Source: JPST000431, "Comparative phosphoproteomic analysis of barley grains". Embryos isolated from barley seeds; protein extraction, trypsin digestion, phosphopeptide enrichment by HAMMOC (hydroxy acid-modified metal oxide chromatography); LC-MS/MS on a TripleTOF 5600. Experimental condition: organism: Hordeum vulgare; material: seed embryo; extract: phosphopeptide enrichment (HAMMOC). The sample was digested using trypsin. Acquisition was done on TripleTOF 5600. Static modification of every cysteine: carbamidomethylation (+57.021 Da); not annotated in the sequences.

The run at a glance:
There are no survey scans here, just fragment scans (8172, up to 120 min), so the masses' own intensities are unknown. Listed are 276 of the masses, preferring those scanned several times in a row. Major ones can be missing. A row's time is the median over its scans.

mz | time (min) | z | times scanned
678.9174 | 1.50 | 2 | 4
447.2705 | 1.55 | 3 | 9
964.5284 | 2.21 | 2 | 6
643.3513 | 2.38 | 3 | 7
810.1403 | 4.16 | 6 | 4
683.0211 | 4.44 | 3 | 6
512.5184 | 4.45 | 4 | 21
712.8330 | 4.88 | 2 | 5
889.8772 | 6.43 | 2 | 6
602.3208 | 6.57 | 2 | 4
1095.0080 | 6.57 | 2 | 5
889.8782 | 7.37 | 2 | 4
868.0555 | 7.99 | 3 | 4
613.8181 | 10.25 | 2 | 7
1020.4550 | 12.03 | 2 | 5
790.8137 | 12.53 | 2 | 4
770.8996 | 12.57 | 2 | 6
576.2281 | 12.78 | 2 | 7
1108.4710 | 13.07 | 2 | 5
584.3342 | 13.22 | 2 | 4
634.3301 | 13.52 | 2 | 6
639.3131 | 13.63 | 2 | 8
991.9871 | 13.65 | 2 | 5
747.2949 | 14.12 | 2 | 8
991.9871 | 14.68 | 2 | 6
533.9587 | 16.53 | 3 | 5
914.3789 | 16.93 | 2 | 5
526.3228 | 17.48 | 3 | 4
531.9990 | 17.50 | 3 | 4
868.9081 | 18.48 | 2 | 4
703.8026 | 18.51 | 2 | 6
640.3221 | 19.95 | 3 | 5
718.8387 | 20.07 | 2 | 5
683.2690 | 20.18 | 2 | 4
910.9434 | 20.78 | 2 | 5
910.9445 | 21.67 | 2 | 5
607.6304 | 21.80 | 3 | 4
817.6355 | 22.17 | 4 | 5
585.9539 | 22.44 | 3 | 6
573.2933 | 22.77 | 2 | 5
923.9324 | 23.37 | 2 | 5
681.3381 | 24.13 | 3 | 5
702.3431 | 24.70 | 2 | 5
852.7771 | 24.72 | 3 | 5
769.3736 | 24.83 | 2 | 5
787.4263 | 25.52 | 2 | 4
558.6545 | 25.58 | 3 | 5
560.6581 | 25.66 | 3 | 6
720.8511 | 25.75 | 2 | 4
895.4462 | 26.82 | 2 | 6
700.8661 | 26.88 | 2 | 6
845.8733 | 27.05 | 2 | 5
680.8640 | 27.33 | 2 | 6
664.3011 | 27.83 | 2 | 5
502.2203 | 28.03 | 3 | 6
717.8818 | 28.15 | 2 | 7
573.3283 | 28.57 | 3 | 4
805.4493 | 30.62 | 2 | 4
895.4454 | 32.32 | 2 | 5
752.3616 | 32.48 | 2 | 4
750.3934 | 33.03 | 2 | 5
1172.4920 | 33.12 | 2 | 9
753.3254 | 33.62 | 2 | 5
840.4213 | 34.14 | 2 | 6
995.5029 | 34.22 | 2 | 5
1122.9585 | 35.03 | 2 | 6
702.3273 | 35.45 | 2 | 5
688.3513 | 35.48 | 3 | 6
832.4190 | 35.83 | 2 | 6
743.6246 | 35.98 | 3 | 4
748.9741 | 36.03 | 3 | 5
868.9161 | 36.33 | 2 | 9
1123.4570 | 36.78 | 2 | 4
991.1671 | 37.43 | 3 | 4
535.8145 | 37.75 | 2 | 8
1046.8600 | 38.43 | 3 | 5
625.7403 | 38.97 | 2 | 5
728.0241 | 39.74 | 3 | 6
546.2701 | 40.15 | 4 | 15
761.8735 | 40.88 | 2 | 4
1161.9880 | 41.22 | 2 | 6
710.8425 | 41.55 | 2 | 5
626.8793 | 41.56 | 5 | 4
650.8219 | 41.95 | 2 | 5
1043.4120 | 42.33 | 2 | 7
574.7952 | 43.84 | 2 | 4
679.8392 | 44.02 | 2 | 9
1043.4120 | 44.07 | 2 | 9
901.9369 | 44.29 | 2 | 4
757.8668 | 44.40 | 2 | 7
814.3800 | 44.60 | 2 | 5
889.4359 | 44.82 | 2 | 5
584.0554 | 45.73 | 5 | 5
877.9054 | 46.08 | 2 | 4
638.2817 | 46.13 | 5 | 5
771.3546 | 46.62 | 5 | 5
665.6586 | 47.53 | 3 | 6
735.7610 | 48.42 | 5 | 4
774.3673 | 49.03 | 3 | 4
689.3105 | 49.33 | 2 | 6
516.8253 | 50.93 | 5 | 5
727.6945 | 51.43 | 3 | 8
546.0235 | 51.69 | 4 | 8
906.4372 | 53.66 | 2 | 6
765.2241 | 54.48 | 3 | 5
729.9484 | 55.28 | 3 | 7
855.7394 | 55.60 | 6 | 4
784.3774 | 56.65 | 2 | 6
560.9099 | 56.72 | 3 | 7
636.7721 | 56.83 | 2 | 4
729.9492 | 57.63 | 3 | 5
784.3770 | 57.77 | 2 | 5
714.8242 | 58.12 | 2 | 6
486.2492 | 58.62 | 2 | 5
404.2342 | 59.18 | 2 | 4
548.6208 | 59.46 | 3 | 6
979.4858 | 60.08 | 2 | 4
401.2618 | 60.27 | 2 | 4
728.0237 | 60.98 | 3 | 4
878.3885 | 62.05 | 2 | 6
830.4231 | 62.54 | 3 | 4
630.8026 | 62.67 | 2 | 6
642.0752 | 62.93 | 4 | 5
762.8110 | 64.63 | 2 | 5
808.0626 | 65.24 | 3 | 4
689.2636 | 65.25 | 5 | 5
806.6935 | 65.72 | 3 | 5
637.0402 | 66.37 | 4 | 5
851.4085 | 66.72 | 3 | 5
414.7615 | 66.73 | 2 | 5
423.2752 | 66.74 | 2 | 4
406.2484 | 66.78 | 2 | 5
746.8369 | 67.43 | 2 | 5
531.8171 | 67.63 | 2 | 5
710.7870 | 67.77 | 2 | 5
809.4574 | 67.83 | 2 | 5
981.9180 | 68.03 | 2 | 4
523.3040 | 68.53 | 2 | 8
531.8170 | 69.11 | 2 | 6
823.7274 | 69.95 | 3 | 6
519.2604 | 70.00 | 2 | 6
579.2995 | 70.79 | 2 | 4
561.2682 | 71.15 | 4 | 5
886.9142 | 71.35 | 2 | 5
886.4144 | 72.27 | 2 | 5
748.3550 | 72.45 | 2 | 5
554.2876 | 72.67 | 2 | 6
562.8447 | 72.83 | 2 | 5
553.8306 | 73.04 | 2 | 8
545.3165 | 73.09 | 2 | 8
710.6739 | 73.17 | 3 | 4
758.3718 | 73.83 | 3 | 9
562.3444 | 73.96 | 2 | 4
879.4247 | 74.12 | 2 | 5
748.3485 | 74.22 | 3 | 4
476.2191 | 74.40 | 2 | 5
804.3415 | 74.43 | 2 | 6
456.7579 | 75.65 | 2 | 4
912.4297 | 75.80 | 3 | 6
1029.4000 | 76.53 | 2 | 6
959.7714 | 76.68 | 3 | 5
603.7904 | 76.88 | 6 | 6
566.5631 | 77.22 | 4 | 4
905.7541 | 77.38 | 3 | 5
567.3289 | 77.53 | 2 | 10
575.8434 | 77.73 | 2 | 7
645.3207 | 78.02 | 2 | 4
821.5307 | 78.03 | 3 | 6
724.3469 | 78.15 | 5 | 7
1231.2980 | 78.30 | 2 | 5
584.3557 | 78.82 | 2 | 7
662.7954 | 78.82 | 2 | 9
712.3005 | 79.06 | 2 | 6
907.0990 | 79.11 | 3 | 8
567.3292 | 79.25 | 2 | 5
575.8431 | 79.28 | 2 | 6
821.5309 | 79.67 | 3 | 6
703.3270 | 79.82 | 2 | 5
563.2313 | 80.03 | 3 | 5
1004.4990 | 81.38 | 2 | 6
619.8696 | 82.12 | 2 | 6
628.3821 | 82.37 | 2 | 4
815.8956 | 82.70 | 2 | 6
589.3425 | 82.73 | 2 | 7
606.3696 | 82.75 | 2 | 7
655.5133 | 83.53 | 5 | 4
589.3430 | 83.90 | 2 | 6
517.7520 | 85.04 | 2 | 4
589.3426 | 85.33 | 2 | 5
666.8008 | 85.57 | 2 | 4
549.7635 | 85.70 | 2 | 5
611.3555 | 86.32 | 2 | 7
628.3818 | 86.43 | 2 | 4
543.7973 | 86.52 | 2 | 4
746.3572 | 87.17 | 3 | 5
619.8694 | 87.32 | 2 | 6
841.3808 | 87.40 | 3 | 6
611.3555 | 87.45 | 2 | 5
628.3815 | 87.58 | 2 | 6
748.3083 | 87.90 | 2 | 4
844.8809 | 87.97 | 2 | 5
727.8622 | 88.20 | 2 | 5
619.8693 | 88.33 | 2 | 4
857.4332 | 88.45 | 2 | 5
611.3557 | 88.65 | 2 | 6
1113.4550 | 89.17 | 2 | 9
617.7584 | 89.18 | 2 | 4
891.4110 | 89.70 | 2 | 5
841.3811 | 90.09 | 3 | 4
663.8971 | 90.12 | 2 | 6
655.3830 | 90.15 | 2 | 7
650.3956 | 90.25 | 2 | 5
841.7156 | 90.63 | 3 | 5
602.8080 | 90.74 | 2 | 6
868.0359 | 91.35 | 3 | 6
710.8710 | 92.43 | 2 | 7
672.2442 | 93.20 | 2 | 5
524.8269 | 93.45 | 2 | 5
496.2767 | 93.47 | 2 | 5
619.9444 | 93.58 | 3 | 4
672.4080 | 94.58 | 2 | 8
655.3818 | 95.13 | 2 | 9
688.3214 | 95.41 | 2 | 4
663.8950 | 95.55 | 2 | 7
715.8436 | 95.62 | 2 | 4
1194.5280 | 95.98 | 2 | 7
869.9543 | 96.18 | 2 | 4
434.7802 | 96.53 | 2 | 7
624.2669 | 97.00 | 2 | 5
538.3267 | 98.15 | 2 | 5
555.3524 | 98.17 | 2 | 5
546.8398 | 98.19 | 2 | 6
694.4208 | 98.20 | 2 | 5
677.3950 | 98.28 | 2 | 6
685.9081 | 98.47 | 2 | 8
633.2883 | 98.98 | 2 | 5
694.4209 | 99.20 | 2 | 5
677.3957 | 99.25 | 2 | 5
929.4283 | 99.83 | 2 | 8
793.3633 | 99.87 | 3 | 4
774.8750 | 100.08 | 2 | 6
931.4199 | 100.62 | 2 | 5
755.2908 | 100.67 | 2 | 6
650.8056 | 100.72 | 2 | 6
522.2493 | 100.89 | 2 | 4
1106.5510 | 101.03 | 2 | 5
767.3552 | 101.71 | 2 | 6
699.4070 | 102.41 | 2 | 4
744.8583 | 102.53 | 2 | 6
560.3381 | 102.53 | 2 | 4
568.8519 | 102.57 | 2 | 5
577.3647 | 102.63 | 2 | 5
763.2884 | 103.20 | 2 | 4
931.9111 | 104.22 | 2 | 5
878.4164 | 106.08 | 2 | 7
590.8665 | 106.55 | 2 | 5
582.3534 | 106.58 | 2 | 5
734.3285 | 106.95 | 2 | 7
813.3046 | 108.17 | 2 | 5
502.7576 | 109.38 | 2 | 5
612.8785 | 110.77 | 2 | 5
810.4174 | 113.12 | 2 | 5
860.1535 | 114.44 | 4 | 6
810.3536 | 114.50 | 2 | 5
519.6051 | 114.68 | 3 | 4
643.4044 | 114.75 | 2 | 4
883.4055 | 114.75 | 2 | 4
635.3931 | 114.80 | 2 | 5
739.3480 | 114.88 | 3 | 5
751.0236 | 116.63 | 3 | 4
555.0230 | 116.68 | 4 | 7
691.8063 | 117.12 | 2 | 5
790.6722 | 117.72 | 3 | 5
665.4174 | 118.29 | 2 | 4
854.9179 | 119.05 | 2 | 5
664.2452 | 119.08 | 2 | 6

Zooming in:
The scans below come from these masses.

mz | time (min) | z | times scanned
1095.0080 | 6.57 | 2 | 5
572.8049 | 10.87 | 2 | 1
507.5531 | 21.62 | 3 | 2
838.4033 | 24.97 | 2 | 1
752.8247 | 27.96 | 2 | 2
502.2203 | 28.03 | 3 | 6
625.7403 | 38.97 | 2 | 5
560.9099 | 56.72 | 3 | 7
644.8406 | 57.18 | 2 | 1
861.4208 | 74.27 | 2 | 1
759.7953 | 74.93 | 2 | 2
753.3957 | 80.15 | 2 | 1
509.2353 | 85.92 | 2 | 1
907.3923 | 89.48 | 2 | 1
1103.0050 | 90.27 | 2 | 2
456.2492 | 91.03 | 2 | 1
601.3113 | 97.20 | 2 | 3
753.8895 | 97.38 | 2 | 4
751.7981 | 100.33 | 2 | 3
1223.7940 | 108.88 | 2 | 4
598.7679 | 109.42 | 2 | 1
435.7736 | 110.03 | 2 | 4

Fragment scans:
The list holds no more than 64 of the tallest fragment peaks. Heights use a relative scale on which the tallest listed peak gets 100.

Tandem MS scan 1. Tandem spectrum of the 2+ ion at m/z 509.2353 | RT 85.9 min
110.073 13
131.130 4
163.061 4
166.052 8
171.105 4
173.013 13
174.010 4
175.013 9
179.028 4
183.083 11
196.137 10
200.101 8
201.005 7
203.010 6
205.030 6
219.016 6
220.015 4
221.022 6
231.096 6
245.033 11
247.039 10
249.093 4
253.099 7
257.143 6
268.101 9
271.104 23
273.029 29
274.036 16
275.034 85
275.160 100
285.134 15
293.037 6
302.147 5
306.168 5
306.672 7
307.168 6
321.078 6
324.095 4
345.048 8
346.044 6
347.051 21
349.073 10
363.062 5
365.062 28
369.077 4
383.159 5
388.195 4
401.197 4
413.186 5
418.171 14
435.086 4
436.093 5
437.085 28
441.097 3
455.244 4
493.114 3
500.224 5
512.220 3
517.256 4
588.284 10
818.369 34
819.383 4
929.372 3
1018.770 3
Peptide call: AQTEAVFHD (95%)
Peaks accounted for:
mz,ion
818.369,y7+
271.104,y2+
418.171,y3+
110.073,imm H
588.284,y5+
200.101,b2+
500.224,prec-H2O++

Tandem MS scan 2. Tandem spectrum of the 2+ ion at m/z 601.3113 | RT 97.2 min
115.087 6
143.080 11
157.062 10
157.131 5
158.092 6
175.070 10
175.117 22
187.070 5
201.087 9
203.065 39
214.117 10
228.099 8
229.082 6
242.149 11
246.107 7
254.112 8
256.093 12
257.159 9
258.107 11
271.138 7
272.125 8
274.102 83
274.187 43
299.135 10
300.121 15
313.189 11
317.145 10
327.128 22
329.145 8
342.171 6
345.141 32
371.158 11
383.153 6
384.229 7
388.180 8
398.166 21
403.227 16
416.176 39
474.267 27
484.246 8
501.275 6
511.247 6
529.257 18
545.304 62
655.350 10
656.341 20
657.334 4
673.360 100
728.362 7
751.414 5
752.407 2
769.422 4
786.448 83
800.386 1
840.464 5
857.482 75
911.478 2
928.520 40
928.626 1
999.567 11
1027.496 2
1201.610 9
Peptide call: SDAAAIQAAEVR (99%)
Peaks accounted for:
mz,ion
673.360,y6+
786.448,y7+
274.102,b3+
857.482,y8+
545.304,y5+
274.187,y2+
928.520,y9+
416.176,b5+
203.065,b2+
345.141,b4+
474.267,y4+
175.117,y1+
327.128,b4-H2O+
398.166,b5-H2O+
656.341,y6-NH3+
529.257,b6+
403.227,y3+
256.093,b3-H2O+
999.567,y10+
143.080,internal AA
242.149,internal IQ
313.189,internal AIQ
258.107,internal DAA
214.117,internal AAA
317.145,a4+
175.070,a2+
655.350,y6-H2O+
201.087,internal AE
257.159,y2-NH3+
1201.610,prec+
254.112,internal AAE-H2O
272.125,internal AAE
388.180,a5+
329.145,internal DAAA
728.362,b8+
271.138,internal QAA
246.107,a3+
511.247,b6-H2O+
158.092,y1-NH3+
115.087,internal AA-CO
840.464,y8-NH3+
187.070,internal DA
769.422,y7-NH3+
1027.496,b11+
911.478,y9-NH3+

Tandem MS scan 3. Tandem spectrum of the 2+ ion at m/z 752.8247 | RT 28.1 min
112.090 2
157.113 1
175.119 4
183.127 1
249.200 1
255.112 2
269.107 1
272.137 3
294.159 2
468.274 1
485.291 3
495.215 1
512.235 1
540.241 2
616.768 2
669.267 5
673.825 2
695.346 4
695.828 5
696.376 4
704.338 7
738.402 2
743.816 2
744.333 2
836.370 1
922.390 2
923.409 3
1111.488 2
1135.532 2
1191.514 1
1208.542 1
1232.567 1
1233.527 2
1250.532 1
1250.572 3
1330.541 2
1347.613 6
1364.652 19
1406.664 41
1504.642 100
Peptide call: RDMHEPSS[Phospho]PGRR (80%) / RDMHEPS[Phospho]SPGRR (20%)
Positional isomers that this scan does not fully resolve.
Peaks accounted for (first sequence):
mz,ion
1504.642,prec+
669.267,b5+
175.119,y1+
485.291,y4+
272.137,b2+
1250.572,y11-H3PO4+
540.241,b4+
743.816,prec-H2O++
1233.527,y10+
255.112,b2-NH3+
922.390,b8-H3PO4+
738.402,y7-H3PO4+
1330.541,b11+
1135.532,y10-H3PO4+
1232.567,b11-H3PO4+
468.274,y4-NH3+
836.370,y7+

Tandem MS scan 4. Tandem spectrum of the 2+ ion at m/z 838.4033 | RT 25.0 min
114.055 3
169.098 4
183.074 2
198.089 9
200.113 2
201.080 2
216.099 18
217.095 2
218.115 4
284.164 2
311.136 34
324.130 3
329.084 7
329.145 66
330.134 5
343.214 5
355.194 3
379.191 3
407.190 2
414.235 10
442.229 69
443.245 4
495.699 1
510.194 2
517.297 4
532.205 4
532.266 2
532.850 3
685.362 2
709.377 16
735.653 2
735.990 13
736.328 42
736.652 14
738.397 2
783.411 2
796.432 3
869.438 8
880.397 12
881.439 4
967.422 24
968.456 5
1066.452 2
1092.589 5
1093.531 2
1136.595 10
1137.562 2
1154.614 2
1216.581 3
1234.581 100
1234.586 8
Peptide call: [Acetyl]-ASQIPAVSPATTS[Phospho]PAR (70%) / [Acetyl]-ASQIPAVSPATT[Phospho]SPAR (10%) / [Acetyl]-ASQIPAVSPAT[Phospho]TSPAR (10%)
Positional isomers that this scan does not fully resolve.
Peaks accounted for (first sequence):
mz,ion
1234.581,y12+
442.229,b4+
329.145,b3+
311.136,b3-H2O+
967.422,y9+
216.099,internal SQ
709.377,b7+
880.397,y8+
414.235,a4+
1136.595,y12-H3PO4+
869.438,y9-H3PO4+
343.214,y3+
169.098,internal PA
114.055,b1+
796.432,b8+
1216.581,y12-H2O+
183.074,b2-H2O+
685.362,y7-H3PO4+

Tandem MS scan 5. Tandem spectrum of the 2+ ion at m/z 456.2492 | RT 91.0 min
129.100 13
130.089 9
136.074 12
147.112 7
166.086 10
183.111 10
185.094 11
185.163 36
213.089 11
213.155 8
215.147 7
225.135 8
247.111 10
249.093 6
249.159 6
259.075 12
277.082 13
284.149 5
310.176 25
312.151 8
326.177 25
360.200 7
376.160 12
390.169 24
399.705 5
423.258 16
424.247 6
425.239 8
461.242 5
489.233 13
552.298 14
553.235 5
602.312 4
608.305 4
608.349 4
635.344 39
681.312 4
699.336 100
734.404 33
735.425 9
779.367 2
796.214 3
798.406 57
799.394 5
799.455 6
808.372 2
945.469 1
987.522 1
Peptide call: IVM[Oxidation]ELYK (99%)
Peaks accounted for:
mz,ion
699.336,y5+
798.406,y6+
185.163,a2+
734.404,y6-CH4SO+
310.176,y2+
390.169,internal M[Oxidation]EL
423.258,y3+
552.298,y4+
277.082,internal M[Oxidation]E
489.233,b4+
136.074,imm Y
259.075,internal M[Oxidation]E-H2O
247.111,internal VM[Oxidation]
425.239,b4-CH4SO+
147.112,y1+
360.200,b3+
424.247,prec-CH4SO++
461.242,a4+
399.705,y6++
553.235,internal M[Oxidation]ELY
602.312,b5+

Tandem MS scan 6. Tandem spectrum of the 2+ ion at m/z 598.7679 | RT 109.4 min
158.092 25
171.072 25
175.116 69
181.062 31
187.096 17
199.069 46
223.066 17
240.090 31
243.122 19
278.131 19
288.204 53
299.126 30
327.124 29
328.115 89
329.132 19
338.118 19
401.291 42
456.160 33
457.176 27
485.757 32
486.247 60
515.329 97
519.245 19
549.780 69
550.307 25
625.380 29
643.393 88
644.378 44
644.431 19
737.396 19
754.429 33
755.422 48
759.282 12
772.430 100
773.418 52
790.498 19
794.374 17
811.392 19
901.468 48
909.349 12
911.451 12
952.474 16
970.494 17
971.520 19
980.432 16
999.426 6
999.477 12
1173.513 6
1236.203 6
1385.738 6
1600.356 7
Peptide call: GAS[Phospho]EEQNLIR (99%)
Peaks accounted for:
mz,ion
772.430,y6+
515.329,y4+
643.393,y5+
549.780,prec-H3PO4++
175.116,y1+
288.204,y2+
901.468,y7+
401.291,y3+
754.429,y6-H2O+
485.757,y8-H3PO4++
327.124,b4-H3PO4+
158.092,y1-NH3+
970.494,y8-H3PO4+
909.349,b8+

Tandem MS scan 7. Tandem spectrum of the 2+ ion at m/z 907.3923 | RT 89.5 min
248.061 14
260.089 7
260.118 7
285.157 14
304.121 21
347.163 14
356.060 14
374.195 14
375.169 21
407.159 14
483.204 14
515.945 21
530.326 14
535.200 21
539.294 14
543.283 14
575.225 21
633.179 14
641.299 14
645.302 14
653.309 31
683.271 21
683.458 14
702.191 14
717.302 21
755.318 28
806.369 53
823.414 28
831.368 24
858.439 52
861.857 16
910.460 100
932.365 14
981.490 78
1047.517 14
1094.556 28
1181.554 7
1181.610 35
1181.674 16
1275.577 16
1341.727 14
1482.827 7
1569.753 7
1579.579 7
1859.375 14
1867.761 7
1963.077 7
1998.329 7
Peptide call: SFS[Phospho]ACSLASGLNFGSTK (45%) / S[Phospho]FSACSLASGLNFGSTK (45%)
Positional isomers that this scan does not fully resolve.
Peaks accounted for (first sequence):
mz,ion
910.460,y9+
981.490,y10+
1181.610,y12+
823.414,y8+
375.169,b4-H3PO4+
535.200,b5-H3PO4+
633.179,b5+
285.157,internal GLN
702.191,b6-H2O+

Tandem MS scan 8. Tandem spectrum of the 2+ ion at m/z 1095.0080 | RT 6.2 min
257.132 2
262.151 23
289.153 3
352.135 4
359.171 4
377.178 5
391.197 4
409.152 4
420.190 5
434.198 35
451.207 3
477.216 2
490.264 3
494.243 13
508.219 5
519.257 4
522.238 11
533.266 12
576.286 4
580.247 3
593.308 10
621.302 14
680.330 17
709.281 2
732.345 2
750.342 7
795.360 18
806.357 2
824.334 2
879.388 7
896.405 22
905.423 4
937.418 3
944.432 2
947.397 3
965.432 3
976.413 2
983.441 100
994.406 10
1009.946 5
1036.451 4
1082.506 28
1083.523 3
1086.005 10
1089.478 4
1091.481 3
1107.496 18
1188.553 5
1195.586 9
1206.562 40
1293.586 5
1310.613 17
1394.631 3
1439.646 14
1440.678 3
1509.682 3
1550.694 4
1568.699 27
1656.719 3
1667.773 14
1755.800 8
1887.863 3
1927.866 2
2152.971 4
Peptide call: GIMGYVEEDLVSTDFVGDSR (99%)
Peaks accounted for:
mz,ion
983.441,y9+
1206.562,b11+
434.198,y4+
1082.506,y10+
1568.699,y14+
262.151,y2+
896.405,y8+
795.360,y7+
1107.496,b10+
1310.613,y12+
680.330,y6+
1439.646,y13+
621.302,b6+
1667.773,y15+
494.243,a5+
533.266,y5+
522.238,b5+
994.406,b9+
593.308,a6+
1086.005,prec-H2O++
1195.586,y11+
1755.800,b16+
750.342,b7+
879.388,b8+
1293.586,b12+
1188.553,b11-H2O+
1009.946,y18++
377.178,y3+
1089.478,b10-H2O+
359.171,b4+
1550.694,y14-H2O+
1887.863,y17+
1656.719,b15+
1394.631,b13+
965.432,y9-H2O+
1509.682,b14+
944.432,y17++
732.345,b7-H2O+
976.413,b9-H2O+
1927.866,b18+

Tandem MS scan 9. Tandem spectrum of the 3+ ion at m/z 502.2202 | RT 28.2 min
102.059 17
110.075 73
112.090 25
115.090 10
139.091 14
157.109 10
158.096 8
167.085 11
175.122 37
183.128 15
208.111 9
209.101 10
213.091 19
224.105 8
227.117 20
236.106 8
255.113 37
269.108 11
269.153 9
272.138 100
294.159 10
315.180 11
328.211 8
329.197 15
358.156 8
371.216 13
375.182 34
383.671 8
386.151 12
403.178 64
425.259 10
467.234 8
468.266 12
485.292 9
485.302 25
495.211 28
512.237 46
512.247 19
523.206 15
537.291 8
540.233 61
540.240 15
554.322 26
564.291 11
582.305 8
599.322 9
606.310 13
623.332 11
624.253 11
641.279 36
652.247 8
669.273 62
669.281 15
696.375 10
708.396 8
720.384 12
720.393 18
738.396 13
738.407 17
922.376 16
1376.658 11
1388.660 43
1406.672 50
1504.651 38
Peptide call: RDMHEPSS[Phospho]PGRR (60%) / RDMHEPS[Phospho]SPGRR (35%)
Positional isomers that this scan does not fully resolve.
Peaks accounted for (first sequence):
mz,ion
272.138,b2+
403.178,b3+
540.233,b4+
1504.651,prec+
175.122,y1+
255.113,b2-NH3+
375.182,a3+
554.322,y5-H3PO4+
922.376,b8-H3PO4+
669.281,b5+
523.206,b4-NH3+
371.216,y3-NH3+
738.396,y7-H3PO4+
386.151,b3-NH3+
468.266,y4-NH3+
157.109,y1-H2O+
485.292,y4+
383.671,b6++
652.247,b5-NH3+
158.096,y1-NH3+

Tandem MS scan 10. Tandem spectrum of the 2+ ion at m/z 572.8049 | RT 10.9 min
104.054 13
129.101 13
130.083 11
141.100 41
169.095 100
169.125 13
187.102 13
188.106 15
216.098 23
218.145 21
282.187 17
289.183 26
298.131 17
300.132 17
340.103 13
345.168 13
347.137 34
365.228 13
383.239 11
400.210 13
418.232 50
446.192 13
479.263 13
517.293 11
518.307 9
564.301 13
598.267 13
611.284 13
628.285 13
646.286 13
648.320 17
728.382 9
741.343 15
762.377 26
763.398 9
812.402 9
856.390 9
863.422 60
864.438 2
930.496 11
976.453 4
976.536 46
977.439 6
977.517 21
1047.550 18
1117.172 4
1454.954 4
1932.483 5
Peptide call: PALTNMVEAAK (99%)
Peaks accounted for:
mz,ion
169.095,b2+
863.422,y8+
418.232,y4+
141.100,a2+
347.137,internal TNM
762.377,y7+
289.183,y3+
216.098,internal TN
218.145,y2+
1047.550,y10+
282.187,b3+
564.301,prec-NH3++
104.054,imm M
129.101,y1-H2O+
400.210,y4-H2O+
479.263,b5-H2O+
611.284,b6-NH3+
517.293,y5+

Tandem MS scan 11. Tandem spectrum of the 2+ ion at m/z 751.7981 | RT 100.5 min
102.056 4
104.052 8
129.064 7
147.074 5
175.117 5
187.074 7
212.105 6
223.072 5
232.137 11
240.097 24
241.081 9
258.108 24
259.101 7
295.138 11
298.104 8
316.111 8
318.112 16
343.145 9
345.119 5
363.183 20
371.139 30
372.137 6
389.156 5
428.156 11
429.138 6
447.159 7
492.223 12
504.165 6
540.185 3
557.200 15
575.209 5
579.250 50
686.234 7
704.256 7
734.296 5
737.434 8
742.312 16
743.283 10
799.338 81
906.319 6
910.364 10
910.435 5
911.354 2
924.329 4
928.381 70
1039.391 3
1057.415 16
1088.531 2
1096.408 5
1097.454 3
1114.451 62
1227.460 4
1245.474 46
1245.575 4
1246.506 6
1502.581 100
Peptide call: EQMGEEGYSEMGR (99%)
Peaks accounted for:
mz,ion
1502.581,prec+
799.338,y7+
928.381,y8+
1114.451,y10+
579.250,y5+
1245.474,y11+
371.139,b3-H2O+
240.097,b2-H2O+
258.108,b2+
363.183,y3+
1057.415,y9+
742.312,y6+
318.112,internal MGE
557.200,b5-H2O+
492.223,y4+
232.137,y2+
428.156,b4-H2O+
743.283,prec-NH3++
910.364,y8-H2O+
241.081,b2-NH3+
104.052,imm M
298.104,internal GEE-H2O
316.111,internal GEE
704.256,b6+
686.234,b6-H2O+
906.319,b8-H2O+
429.138,b4-NH3+
575.209,b5+
175.117,y1+
389.156,b3+
1227.460,y11-H2O+
102.056,a1+
924.329,b8+
1039.391,y9-H2O+
911.354,y8-NH3+

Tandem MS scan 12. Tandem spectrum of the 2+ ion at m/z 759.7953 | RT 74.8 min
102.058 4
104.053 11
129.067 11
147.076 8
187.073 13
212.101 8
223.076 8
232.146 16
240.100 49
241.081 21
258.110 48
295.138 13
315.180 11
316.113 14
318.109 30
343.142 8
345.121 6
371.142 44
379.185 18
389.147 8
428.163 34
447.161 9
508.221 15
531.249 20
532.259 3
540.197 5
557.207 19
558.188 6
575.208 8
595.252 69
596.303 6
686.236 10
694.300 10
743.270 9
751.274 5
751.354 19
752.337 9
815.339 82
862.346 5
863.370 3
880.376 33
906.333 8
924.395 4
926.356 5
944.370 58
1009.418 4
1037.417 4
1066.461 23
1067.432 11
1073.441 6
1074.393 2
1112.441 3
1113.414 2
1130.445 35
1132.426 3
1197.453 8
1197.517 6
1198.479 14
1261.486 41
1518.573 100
Compared with scan 11, this peptide measures about 15.99 Da heavier. Recurring here: scan 11's b2+, b3+ and b5+. Shifted by that mass: scan 11's y4+ to 508.221, y5+ to 595.252, y7+ to 815.339, y8+ to 944.370, y10+ to 1130.445.
Peptide call: EQMGEEGYSEM[Oxidation]GR (99%)
Peaks accounted for:
mz,ion
815.339,y7+
595.252,y5+
944.370,y8+
240.100,b2-H2O+
258.110,b2+
371.142,b3-H2O+
1261.486,y11+
1130.445,y10+
428.163,b4-H2O+
241.081,b2-NH3+
557.207,b5-H2O+
508.221,y4+
316.113,internal GEE
187.073,internal GE
315.180,y3-CH4SO+
104.053,imm M
686.236,b6-H2O+
743.270,b7-H2O+
575.208,b5+
389.147,b3+
906.333,b8-H2O+
1073.441,y9+
558.188,b5-NH3+
751.274,prec-NH3++
926.356,y8-H2O+
1009.418,y9-CH4SO+
1112.441,y10-H2O+
1113.414,y10-NH3+

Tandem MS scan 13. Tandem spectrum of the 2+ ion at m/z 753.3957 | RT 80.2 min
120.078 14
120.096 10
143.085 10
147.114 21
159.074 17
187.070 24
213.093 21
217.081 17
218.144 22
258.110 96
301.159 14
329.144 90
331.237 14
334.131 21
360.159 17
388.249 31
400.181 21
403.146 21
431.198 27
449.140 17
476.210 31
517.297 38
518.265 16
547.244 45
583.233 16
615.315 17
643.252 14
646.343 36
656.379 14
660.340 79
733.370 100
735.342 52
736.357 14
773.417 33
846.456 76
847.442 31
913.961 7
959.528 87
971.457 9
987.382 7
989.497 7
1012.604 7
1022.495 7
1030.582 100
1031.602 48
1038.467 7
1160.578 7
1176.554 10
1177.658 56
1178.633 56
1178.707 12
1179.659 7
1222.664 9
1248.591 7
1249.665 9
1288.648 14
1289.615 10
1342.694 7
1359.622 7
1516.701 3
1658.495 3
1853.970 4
Peptide call: DAAAFALISEEGIAK (99%)
Peaks accounted for:
mz,ion
733.370,y7+
1030.582,y10+
258.110,b3+
329.144,b4+
959.528,y9+
660.340,b7+
846.456,y8+
1177.658,y11+
547.244,b6+
517.297,y5+
646.343,y6+
773.417,b8+
388.249,y4+
476.210,b5+
187.070,b2+
147.114,y1+
403.146,internal SEEG
159.074,a2+
217.081,internal SE
331.237,y3+
1288.648,b13+
989.497,b10+

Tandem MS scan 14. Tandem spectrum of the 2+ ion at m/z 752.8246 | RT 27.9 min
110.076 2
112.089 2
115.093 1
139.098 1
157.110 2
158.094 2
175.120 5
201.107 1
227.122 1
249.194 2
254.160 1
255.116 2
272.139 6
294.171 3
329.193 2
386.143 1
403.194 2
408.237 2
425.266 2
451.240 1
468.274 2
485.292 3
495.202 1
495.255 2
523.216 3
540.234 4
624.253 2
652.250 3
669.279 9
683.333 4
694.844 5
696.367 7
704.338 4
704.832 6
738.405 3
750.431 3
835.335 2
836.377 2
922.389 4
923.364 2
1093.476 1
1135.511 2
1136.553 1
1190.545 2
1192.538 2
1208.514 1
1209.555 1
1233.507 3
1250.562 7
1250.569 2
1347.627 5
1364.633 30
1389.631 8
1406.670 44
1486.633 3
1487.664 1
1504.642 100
Peptide call: RDMHEPSS[Phospho]PGRR (80%) / RDMHEPS[Phospho]SPGRR (20%)
Positional isomers that this scan does not fully resolve.
Peaks accounted for (first sequence):
mz,ion
1504.642,prec+
669.279,b5+
272.139,b2+
175.120,y1+
540.234,b4+
922.389,b8-H3PO4+
485.292,y4+
738.405,y7-H3PO4+
1233.507,y10+
523.216,b4-NH3+
652.250,b5-NH3+
835.335,b7-H2O+
836.377,y7+
1250.569,y11-H3PO4+
158.094,y1-NH3+
157.110,y1-H2O+
468.274,y4-NH3+
386.143,b3-NH3+

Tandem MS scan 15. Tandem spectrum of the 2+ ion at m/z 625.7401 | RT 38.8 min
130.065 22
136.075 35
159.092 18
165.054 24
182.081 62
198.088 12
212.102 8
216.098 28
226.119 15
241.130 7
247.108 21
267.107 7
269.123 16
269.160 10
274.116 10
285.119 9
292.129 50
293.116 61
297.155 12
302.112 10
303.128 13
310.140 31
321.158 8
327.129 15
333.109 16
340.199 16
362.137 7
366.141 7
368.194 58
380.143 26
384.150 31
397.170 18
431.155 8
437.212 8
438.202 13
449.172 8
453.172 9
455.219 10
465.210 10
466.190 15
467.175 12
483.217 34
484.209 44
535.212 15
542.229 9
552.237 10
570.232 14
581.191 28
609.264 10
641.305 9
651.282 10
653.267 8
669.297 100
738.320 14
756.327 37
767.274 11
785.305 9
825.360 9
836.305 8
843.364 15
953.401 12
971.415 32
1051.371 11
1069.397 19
Peptide call: VGS[Phospho]AADWSSQY (99%)
Peaks accounted for:
mz,ion
669.297,b7-H3PO4+
182.081,y1+
293.116,y2-NH3+
368.194,b5-H3PO4+
292.129,y2-H2O+
484.209,y4+
756.327,b8-H3PO4+
136.075,imm Y
483.217,b6-H3PO4+
971.415,b10-H3PO4+
310.140,y2+
581.191,b6+
216.098,internal SQ
380.143,y3-NH3+
1069.397,b10+
397.170,y3+
159.092,imm W
843.364,b9-H3PO4+
466.190,y4-H2O+
226.119,b3-H3PO4+
303.128,internal SSQ
297.155,b4-H3PO4+
467.175,y4-NH3+
198.088,internal SQ-H2O
767.274,b7+
1051.371,b10-H2O+
274.116,internal WS
302.112,internal DW
285.119,internal SSQ-H2O
785.305,y6+
836.305,b8-H2O+

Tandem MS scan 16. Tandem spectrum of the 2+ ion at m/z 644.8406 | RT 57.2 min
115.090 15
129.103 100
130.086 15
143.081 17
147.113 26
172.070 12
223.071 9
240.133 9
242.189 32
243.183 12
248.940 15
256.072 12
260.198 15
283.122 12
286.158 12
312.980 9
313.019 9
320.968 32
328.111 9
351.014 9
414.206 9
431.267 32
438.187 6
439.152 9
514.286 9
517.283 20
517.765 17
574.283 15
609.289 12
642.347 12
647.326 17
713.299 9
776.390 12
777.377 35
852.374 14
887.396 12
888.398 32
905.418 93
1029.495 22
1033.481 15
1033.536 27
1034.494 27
Peptide call: AAIKEESEGNLK (99%)
Peaks accounted for:
mz,ion
129.103,y1-H2O+
905.418,y8+
242.189,y2-H2O+
431.267,y4+
888.398,y8-NH3+
1033.536,y9+
147.113,y1+
1029.495,b10+
143.081,b2+
647.326,y6+
130.086,y1-NH3+
260.198,y2+
776.390,y7+
642.347,b6+
887.396,y8-H2O+

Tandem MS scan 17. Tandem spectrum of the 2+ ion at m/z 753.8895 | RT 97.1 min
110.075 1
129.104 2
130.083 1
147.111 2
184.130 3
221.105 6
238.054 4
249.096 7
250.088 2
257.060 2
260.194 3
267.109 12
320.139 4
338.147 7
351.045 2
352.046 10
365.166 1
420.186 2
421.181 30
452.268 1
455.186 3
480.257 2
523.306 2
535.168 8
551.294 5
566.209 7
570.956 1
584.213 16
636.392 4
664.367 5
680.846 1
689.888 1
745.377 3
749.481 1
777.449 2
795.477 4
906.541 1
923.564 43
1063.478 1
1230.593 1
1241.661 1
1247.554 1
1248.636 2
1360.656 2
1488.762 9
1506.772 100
Peptide call: EHAMDPRPEAIIK (99%)
Peaks accounted for:
mz,ion
1506.772,prec+
923.564,y8+
584.213,b5+
267.109,b2+
566.209,b5-H2O+
249.096,b2-H2O+
338.147,b3+
551.294,internal PRPEA
320.139,b3-H2O+
745.377,prec-NH3++
260.194,y2+
147.111,y1+
480.257,internal PRPE
1360.656,b12+
129.104,y1-H2O+
906.541,y8-NH3+
680.846,b12++
1063.478,b9+

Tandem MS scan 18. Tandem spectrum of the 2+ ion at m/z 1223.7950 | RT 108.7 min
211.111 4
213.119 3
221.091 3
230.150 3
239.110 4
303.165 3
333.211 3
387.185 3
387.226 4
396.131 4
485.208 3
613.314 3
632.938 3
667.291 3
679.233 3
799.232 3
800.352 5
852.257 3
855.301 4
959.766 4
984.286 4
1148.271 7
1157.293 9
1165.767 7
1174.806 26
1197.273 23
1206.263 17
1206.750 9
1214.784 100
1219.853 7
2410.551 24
Peptide call: none found

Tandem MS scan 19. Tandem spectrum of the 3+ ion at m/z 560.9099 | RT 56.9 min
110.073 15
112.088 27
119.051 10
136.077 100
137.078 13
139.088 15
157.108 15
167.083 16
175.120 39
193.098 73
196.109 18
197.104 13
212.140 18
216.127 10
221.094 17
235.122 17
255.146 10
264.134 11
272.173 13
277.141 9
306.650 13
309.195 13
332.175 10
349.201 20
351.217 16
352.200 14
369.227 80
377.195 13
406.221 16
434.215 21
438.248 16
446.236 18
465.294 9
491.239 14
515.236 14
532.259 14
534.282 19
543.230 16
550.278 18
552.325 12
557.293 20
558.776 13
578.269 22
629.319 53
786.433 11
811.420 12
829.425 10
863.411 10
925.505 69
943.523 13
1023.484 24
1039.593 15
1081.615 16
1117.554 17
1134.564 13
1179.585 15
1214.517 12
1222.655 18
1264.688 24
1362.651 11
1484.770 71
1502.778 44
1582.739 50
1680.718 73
Peptide call: RGYGGS[Phospho]PPHRS[Phospho]PPR (99%)
Peaks accounted for:
mz,ion
136.077,imm Y
369.227,y3+
1680.718,prec+
925.505,y8-H3PO4+
175.120,y1+
112.088,imm R-NH3
1023.484,y8+
434.215,b4+
349.201,a3+
438.248,y4-H3PO4+
351.217,y3-H2O+
406.221,a4+
110.073,imm H
157.108,y1-H2O+
491.239,b5+
352.200,y3-NH3+
377.195,b3+
272.173,y2+
197.104,b2-NH3+
137.078,imm Y isotope
1214.517,b11-H3PO4+
255.146,y2-NH3+
332.175,internal PPH

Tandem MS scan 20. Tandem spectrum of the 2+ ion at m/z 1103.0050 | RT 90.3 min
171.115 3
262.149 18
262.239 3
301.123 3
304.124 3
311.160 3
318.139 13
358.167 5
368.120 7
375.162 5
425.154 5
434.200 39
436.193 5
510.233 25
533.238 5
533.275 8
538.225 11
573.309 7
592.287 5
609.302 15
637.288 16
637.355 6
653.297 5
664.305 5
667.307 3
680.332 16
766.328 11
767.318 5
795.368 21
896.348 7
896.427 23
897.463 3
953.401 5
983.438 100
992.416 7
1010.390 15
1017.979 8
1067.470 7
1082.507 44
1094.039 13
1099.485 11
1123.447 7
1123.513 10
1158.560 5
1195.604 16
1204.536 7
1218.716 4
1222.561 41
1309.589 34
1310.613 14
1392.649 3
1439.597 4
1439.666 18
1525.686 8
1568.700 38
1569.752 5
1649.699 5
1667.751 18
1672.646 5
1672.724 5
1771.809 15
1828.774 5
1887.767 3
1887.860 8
Against scan 8, the neutral mass is about 15.99 Da heavier. Shared peaks include that scan's y9+, y10+, y11+, y12+, y13+, y14+, y15+ and y17+. Moved by the same mass: that scan's b4+ to 375.162, b5+ to 538.225, b10+ to 1123.513, b11+ to 1222.561, b12+ to 1309.589.
Peptide call: GIM[Oxidation]GYVEEDLVSTDFVGDSR (99%)
Peaks accounted for:
mz,ion
983.438,y9+
1082.507,y10+
1222.561,b11+
434.200,y4+
1568.700,y14+
1309.589,b12+
510.233,a5+
896.427,y8+
795.368,y7+
262.149,y2+
1439.666,y13+
1667.751,y15+
680.332,y6+
1195.604,y11+
1771.809,b16+
1310.613,y12+
538.225,b5+
1123.513,b10+
533.275,y5+
1887.860,y17+
1525.686,b14+
992.416,b9-H2O+
1204.536,b11-H2O+
375.162,b4+
533.238,y10-NH3++
1158.560,b11-CH4SO+
1672.724,b15+
1392.649,b13-H2O+
171.115,b2+

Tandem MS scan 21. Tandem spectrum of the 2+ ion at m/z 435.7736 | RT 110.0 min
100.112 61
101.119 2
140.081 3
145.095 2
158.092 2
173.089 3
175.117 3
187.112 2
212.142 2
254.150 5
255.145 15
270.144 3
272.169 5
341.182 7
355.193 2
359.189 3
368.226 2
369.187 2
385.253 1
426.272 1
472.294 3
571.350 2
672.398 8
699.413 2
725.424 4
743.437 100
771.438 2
Peptide call: VVSLSIPR (90%)
Peaks accounted for:
mz,ion
255.145,y2-NH3+
672.398,y6+
272.169,y2+
175.117,y1+
158.092,y1-NH3+
368.226,y3-NH3+
385.253,y3+

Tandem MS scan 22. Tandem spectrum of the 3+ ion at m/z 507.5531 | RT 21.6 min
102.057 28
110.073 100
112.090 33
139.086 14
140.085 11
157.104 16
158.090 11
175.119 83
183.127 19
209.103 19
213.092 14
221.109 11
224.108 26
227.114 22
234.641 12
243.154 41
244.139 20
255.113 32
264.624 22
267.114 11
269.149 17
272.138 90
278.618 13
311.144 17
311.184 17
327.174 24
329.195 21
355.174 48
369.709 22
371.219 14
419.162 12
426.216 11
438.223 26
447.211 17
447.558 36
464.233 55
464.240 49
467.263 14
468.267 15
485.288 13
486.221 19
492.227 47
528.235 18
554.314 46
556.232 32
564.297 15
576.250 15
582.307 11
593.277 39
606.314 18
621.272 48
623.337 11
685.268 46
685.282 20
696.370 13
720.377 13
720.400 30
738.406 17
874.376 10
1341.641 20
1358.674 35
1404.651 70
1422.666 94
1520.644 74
Peptide call: RDM[Oxidation]HEPSS[Phospho]PGRR (85%) / RDM[Oxidation]HEPS[Phospho]SPGRR (10%)
Positional isomers that this scan does not fully resolve.
Peaks accounted for (first sequence):
mz,ion
110.073,imm H
272.138,b2+
175.119,y1+
1520.644,prec+
355.174,b3-CH4SO+
621.272,b5-CH4SO+
554.314,y5-H3PO4+
685.268,b5+
243.154,y4++
556.232,b4+
255.113,b2-NH3+
102.057,imm E
369.709,y7-H3PO4++
244.139,a2+
486.221,prec-CH4SO+++
528.235,a4+
738.406,y7-H3PO4+
311.184,internal PGR
468.267,y4-NH3+
371.219,y3-NH3+
485.288,y4+
278.618,b4++
234.641,y4-NH3++
158.090,y1-NH3+

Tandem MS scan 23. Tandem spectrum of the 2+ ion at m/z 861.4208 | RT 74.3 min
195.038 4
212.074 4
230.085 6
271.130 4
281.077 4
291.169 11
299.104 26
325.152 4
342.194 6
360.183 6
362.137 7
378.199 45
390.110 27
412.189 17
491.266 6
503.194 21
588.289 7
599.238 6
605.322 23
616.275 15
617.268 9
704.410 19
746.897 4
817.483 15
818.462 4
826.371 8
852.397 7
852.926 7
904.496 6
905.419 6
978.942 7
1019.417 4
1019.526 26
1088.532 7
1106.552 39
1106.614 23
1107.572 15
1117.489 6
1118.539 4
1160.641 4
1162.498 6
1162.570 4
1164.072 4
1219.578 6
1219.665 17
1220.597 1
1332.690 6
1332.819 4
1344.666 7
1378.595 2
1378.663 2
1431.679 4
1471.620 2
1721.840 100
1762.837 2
Peptide call: DNCLLSDSIVNISSGK (99%)
Peaks accounted for:
mz,ion
1721.840,prec+
378.199,y4+
1106.552,y11+
390.110,b3+
1019.526,y10+
605.322,y6+
503.194,b4+
1219.665,y12+
616.275,b5+
817.483,y8+
291.169,y3+
588.289,y6-NH3+
1344.666,b12+
360.183,y4-H2O+
599.238,b5-NH3+
904.496,y9+
746.897,y14++
1431.679,b13+

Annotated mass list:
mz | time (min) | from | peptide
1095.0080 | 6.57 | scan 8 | GIMGYVEEDLVSTDFVGDSR
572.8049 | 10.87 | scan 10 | PALTNMVEAAK
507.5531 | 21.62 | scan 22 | RDM[Oxidation]HEPSS[Phospho]PGRR (site uncertain)
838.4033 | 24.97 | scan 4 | [Acetyl]-ASQIPAVSPATTS[Phospho]PAR (site uncertain)
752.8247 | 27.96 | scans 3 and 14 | RDMHEPSS[Phospho]PGRR (site uncertain)
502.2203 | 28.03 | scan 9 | RDMHEPSS[Phospho]PGRR (site uncertain)
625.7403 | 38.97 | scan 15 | VGS[Phospho]AADWSSQY
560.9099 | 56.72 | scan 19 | RGYGGS[Phospho]PPHRS[Phospho]PPR
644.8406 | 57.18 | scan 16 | AAIKEESEGNLK
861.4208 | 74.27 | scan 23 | DNCLLSDSIVNISSGK
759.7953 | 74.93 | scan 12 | EQMGEEGYSEM[Oxidation]GR
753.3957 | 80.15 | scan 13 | DAAAFALISEEGIAK
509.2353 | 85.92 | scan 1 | AQTEAVFHD
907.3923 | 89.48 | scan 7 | SFS[Phospho]ACSLASGLNFGSTK (site uncertain)
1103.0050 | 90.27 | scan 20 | GIM[Oxidation]GYVEEDLVSTDFVGDSR
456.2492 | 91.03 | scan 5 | IVM[Oxidation]ELYK
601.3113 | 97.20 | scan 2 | SDAAAIQAAEVR
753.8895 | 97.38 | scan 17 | EHAMDPRPEAIIK
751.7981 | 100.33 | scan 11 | EQMGEEGYSEMGR
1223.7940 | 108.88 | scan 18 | unknown
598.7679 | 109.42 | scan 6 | GAS[Phospho]EEQNLIR
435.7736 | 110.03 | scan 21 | VVSLSIPR